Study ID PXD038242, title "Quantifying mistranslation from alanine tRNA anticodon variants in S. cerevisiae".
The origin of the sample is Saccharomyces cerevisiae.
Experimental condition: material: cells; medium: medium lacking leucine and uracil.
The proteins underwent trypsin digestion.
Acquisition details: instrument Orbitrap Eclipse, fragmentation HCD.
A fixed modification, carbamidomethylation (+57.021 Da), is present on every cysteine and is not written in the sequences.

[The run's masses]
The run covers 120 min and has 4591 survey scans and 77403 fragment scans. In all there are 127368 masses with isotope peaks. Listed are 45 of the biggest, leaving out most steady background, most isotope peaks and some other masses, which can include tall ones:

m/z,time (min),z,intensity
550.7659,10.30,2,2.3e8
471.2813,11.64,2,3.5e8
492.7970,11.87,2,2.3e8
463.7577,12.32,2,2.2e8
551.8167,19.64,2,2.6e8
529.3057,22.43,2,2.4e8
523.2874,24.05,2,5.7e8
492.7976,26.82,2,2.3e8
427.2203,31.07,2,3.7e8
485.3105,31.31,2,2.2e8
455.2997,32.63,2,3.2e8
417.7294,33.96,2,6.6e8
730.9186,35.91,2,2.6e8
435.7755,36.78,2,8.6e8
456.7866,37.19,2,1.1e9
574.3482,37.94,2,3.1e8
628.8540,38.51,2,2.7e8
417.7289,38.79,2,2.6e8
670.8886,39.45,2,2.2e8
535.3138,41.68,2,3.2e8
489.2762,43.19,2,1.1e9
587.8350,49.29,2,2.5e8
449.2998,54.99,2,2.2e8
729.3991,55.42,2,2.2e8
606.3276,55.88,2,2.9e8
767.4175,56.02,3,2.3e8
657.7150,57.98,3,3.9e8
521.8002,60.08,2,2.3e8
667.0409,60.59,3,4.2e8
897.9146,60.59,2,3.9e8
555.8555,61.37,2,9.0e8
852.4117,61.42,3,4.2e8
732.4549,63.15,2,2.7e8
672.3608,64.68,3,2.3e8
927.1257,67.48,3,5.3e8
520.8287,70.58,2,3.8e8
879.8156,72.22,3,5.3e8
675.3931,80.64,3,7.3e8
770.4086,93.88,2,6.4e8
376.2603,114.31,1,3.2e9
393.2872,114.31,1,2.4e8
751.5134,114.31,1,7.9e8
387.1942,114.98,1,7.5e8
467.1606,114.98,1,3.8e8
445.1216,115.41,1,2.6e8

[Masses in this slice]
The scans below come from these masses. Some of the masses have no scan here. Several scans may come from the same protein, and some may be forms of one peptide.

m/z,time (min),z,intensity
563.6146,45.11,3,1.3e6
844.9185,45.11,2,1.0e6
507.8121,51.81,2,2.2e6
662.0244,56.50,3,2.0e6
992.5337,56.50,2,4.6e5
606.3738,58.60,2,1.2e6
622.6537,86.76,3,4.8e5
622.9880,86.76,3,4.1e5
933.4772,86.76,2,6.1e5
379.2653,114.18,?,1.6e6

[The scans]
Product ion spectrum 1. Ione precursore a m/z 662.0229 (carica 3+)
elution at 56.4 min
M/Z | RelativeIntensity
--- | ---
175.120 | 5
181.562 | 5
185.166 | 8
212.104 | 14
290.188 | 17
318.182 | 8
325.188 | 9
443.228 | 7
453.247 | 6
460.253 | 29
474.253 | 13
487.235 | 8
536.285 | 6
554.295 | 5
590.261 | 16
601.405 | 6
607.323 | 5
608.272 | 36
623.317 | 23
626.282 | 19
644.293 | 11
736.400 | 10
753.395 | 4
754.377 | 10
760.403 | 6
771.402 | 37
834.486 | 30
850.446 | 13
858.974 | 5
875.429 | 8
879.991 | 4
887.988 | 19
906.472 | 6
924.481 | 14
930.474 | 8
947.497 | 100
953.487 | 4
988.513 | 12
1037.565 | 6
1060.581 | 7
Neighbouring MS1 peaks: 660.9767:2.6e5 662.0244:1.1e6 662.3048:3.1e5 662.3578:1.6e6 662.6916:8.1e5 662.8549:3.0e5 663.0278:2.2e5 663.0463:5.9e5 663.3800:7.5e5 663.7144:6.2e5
Best hit: K(+42.01)GGPATAEK(+42.01)LPNIYPSTR
ID confidence: 65%
Protein: 26S proteasome regulatory subunit 4 homolog (RPT2, P40327), if the peptide is right
Peak annotations: 175.120 y1, 212.104 PN internal, 325.188 LPN internal, 443.228 y4-NH3, 453.247 b5, 460.253 y4, 474.253 y8^2, 536.285 b6-H2O, 554.295 b6, 607.323 b7-H2O, 623.317 y5, 736.400 y6, 754.377 b8, 850.446 y7, 906.472 b9-H2O, 924.481 b9, 930.474 y8-NH3, 947.497 y8, 1037.565 b10, 1060.581 y9

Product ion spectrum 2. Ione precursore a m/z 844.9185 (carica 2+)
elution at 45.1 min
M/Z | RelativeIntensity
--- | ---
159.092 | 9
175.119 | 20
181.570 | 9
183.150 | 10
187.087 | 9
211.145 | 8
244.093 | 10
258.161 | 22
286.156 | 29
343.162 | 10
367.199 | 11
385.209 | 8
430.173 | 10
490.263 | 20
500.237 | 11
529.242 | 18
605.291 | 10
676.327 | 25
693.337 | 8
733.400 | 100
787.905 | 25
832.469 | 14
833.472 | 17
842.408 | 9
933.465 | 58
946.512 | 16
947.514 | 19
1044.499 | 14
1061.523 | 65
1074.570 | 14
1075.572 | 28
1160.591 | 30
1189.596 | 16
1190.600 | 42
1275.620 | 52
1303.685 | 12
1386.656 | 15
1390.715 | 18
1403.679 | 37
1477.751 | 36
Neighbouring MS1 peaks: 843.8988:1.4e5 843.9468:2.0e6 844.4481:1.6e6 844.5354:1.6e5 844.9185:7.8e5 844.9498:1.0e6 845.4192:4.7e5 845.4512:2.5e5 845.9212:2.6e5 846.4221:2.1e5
Best hit: VWQDVQSK(+42.01)ADSVER
ID confidence: 99%
Protein: Saccharolysin (PRD1, P25375)
Peak annotations: 159.092 imm(W), 175.119 y1, 244.093 QD internal, 258.161 a2, 286.156 b2, 343.162 QDV internal, 430.173 WQD internal, 490.263 y4, 529.242 b4, 605.291 y5, 676.327 y6, 693.337 b12^2, 933.465 y8, 1044.499 y9-NH3, 1061.523 y9, 1160.591 y10, 1275.620 y11, 1386.656 y12-NH3, 1403.679 y12

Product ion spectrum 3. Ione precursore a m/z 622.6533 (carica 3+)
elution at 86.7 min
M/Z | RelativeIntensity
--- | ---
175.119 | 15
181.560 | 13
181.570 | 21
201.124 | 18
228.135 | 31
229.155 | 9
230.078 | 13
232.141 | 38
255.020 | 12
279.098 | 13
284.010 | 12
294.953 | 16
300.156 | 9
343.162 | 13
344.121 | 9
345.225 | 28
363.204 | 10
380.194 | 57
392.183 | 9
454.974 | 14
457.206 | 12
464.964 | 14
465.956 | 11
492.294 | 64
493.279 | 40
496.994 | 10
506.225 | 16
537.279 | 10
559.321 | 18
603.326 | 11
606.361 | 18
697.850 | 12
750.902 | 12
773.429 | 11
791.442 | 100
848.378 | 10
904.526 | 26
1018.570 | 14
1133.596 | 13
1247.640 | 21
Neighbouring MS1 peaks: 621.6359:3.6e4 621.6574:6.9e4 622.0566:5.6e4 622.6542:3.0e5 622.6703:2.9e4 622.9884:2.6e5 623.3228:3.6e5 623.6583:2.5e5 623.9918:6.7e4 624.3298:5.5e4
Best hit: GGLYDINDNLK(+42.01)EFLGR
ID confidence: 99%
Protein: Saccharolysin (PRD1, P25375)
Peak annotations: 175.119 y1, 228.135 b3, 230.078 ND internal, 232.141 y2, 279.098 YD internal, 300.156 K(+42.01)E internal, 343.162 DIN internal, 344.121 NDN internal, 345.225 y3, 392.183 LYD internal, 457.206 INDN internal, 492.294 y4, 506.225 b5, 603.326 y5-H2O, 773.429 y6-H2O, 791.442 y6, 848.378 b8, 904.526 y7, 1018.570 y8, 1133.596 y9, 1247.640 y10

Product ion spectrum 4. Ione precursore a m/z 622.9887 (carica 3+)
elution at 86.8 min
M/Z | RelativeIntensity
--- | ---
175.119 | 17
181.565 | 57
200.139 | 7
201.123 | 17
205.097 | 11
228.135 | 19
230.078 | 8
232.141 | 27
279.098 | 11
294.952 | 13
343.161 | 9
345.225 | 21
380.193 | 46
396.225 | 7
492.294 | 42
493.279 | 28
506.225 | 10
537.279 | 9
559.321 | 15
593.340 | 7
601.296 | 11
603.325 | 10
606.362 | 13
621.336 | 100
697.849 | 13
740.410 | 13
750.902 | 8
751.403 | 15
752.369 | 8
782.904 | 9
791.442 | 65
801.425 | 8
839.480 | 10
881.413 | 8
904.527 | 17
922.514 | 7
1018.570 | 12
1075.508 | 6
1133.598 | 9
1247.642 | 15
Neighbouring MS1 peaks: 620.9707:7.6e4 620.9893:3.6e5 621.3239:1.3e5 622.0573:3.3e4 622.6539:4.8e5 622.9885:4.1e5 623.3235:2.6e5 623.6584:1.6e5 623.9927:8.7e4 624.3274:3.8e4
Best hit: GGLYDINDNLK(+42.01)EFLGR selected as M+1
ID confidence: 99%
Protein: Saccharolysin (PRD1, P25375)
Peak annotations: 175.119 y1, 200.139 a3, 228.135 b3, 230.078 ND internal, 232.141 y2, 279.098 YD internal, 343.161 DIN internal, 345.225 y3, 396.225 y6^2, 492.294 y4, 506.225 b5, 601.296 b6-H2O, 603.325 y5-H2O, 621.336 y5, 791.442 y6, 904.527 y7, 1018.570 y8, 1075.508 b10, 1133.598 y9, 1247.642 y10

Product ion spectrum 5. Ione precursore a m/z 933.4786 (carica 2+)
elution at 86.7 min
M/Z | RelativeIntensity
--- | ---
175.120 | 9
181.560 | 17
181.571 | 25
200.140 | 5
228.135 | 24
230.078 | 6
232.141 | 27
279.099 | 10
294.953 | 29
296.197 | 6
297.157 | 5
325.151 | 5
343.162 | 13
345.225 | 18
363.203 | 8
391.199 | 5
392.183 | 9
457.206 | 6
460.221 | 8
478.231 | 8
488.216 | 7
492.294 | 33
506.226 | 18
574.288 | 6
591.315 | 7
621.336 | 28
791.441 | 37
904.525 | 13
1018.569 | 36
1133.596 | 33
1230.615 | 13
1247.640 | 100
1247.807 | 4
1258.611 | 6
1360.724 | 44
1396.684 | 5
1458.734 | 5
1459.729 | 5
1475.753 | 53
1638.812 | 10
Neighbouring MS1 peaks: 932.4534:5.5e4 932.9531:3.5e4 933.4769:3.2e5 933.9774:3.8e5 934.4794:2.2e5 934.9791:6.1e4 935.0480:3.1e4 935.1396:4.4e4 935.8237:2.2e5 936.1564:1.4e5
Same neutral mass as scan 3, at another charge and at about the same time. Shared peaks include that scan's y2, y3, y4, y6, y7, y8, y9 and y10.
Best hit: GGLYDINDNLK(+42.01)EFLGR
ID confidence: 99%
Protein: Saccharolysin (PRD1, P25375)
Peak annotations: 175.120 y1, 200.140 a3, 228.135 b3, 230.078 ND internal, 232.141 y2, 279.099 YD internal, 343.162 DIN internal, 345.225 y3, 363.203 a4, 391.199 b4, 392.183 LYD internal, 457.206 INDN internal, 478.231 a5, 488.216 b5-H2O, 492.294 y4, 506.226 b5, 621.336 y5, 791.441 y6, 904.525 y7, 1018.569 y8, 1133.596 y9, 1230.615 y10-NH3, 1247.640 y10, 1360.724 y11, 1458.734 y12-NH3, 1459.729 y12-NH3 13C, 1475.753 y12, 1638.812 y13

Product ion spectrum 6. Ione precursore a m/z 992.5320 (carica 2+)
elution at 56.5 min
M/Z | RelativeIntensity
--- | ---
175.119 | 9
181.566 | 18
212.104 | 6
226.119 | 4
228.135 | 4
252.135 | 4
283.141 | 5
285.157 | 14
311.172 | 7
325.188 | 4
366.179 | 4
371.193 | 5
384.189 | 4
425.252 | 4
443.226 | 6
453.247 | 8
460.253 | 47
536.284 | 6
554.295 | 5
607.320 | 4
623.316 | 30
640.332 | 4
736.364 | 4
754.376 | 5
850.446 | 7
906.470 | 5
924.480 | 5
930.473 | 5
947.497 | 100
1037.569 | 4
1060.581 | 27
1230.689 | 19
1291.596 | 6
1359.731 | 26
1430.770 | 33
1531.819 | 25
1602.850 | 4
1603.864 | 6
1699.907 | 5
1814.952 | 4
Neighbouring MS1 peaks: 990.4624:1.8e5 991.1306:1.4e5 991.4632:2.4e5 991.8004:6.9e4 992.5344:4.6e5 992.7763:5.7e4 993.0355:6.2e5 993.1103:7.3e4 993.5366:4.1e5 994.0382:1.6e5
Best hit: K(+42.01)GGPATAEK(+42.01)LPNIYPSTR
ID confidence: 90%
Protein: 26S proteasome regulatory subunit 4 homolog (RPT2, P40327)
Peak annotations: 175.119 y1, 212.104 PN internal, 226.119 GPA internal, 228.135 b2, 283.141 GGPA internal, 285.157 b3, 325.188 LPN internal, 371.193 AEK(+42.01) internal, 425.252 a5, 443.226 y4-NH3, 453.247 b5, 460.253 y4, 536.284 b6-H2O, 554.295 b6, 607.320 b7-H2O, 623.316 y5, 640.332 PATAEK(+42.01) internal, 736.364 b8-H2O, 754.376 b8, 850.446 y7, 906.470 b9-H2O, 924.480 b9, 930.473 y8-NH3, 947.497 y8, 1037.569 b10, 1060.581 y9, 1230.689 y10, 1359.731 y11, 1430.770 y12, 1531.819 y13, 1602.850 y14, 1603.864 b15-H2O, 1699.907 y15

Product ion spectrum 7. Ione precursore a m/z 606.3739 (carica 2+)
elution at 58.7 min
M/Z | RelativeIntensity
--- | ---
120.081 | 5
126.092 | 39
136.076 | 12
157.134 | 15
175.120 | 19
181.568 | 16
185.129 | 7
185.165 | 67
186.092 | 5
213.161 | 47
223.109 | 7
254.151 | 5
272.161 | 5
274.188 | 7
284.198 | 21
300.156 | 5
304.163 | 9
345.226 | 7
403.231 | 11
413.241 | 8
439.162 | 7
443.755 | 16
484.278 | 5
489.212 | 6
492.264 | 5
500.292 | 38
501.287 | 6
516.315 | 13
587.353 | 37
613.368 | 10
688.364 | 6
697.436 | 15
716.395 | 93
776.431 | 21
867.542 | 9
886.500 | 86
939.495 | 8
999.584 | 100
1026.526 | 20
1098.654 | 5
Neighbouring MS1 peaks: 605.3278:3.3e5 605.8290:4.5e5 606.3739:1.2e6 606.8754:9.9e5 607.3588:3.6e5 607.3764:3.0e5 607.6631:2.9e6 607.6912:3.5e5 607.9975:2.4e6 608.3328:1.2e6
Best hit: LVIK(+42.01)EALVER
ID confidence: 99%
Protein: DNA-directed RNA polymerase II subunit RPB4 (RPB4, P20433)
Peak annotations: 126.092 imm(K(ac)-NH3), 157.134 AL-CO internal, 175.120 y1, 185.129 AL internal, 185.165 a2, 213.161 b2, 272.161 K(+42.01)E-CO internal, 284.198 IK(+42.01) internal, 300.156 K(+42.01)E internal, 304.163 y2, 403.231 y3, 413.241 IK(+42.01)E internal, 443.755 y7^2, 484.278 IK(+42.01)EA internal, 500.292 y8^2, 516.315 y4, 587.353 y5, 716.395 y6, 886.500 y7, 999.584 y8, 1098.654 y9

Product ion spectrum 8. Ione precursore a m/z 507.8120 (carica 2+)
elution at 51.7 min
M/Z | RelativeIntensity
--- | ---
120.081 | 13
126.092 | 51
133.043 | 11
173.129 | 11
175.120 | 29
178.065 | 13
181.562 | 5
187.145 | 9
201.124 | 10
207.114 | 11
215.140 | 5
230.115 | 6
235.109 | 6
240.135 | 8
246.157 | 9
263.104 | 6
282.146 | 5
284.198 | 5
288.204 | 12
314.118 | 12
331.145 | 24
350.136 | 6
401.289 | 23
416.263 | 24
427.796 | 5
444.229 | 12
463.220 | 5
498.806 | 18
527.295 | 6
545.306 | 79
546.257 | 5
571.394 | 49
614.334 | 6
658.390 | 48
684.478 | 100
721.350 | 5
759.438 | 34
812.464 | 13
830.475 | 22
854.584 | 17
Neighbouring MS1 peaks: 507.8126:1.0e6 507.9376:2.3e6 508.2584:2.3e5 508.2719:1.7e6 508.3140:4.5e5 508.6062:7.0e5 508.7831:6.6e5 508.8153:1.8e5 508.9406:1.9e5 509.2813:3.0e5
Best hit: CK(+42.01)LK(+42.01)LLR
ID confidence: 90%
Protein: 26S proteasome regulatory subunit 4 homolog (RPT2, P40327)
Peak annotations: 126.092 imm(K(ac)-NH3), 133.043 a1, 175.120 y1, 284.198 K(+42.01)L internal, 288.204 y2, 314.118 b2-NH3, 331.145 b2, 401.289 y3, 427.796 y6^2, 444.229 b3, 498.806 precursor-H2O^2, 571.394 y4, 614.334 b4, 684.478 y5, 854.584 y6

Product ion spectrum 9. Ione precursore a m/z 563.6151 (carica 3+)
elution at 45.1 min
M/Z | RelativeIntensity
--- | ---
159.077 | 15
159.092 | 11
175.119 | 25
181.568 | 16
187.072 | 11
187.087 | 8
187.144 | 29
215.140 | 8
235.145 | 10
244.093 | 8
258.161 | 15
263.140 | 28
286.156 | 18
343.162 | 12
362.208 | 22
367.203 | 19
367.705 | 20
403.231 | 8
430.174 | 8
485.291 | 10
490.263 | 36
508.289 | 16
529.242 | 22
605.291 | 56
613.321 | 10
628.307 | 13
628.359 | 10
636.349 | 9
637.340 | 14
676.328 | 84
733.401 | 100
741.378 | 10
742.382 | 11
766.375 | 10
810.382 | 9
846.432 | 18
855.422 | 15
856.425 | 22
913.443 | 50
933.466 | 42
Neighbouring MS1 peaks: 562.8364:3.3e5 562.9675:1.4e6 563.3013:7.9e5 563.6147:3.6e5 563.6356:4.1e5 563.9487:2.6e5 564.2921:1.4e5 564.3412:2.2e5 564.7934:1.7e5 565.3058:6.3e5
The same neutral mass as scan 2, in a different charge state and at about the same time. Recurring here: that scan's b2, b4, y1, y4, y5, y6 and y8.
Best hit: VWQDVQSK(+42.01)ADSVER
ID confidence: 99%
Protein: Saccharolysin (PRD1, P25375)
Peak annotations: 159.077 AD-CO internal, 159.092 imm(W), 175.119 y1, 187.072 AD internal, 244.093 QD internal, 258.161 a2, 286.156 b2, 343.162 QDV internal, 403.231 y3, 430.174 WQD internal, 490.263 y4, 529.242 b4, 605.291 y5, 628.307 b5, 676.328 y6, 846.432 y7, 933.466 y8

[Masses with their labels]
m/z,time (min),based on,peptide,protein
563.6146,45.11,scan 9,VWQDVQSK(+42.01)ADSVER,PRD1
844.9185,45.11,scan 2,VWQDVQSK(+42.01)ADSVER,PRD1
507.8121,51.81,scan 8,CK(+42.01)LK(+42.01)LLR,RPT2
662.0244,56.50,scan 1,K(+42.01)GGPATAEK(+42.01)LPNIYPSTR (uncertain),"RPT2, if the peptide is right"
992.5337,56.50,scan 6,K(+42.01)GGPATAEK(+42.01)LPNIYPSTR,RPT2
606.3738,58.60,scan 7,LVIK(+42.01)EALVER,RPB4
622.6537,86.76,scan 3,GGLYDINDNLK(+42.01)EFLGR,PRD1
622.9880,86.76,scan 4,GGLYDINDNLK(+42.01)EFLGR selected as M+1,PRD1
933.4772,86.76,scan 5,GGLYDINDNLK(+42.01)EFLGR,PRD1
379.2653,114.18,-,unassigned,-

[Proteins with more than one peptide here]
- Scans 2, 3, 4, 5 and 9: 2 peptides of Saccharolysin (PRD1, P25375). These scans cover residues 140-153 and 682-697 of its 712 residues.
- Scans 6 and 8: 2 peptides of 26S proteasome regulatory subunit 4 homolog (RPT2, P40327). These scans cover residues 37-61 of its 437 residues. Scan 1 may belong here too.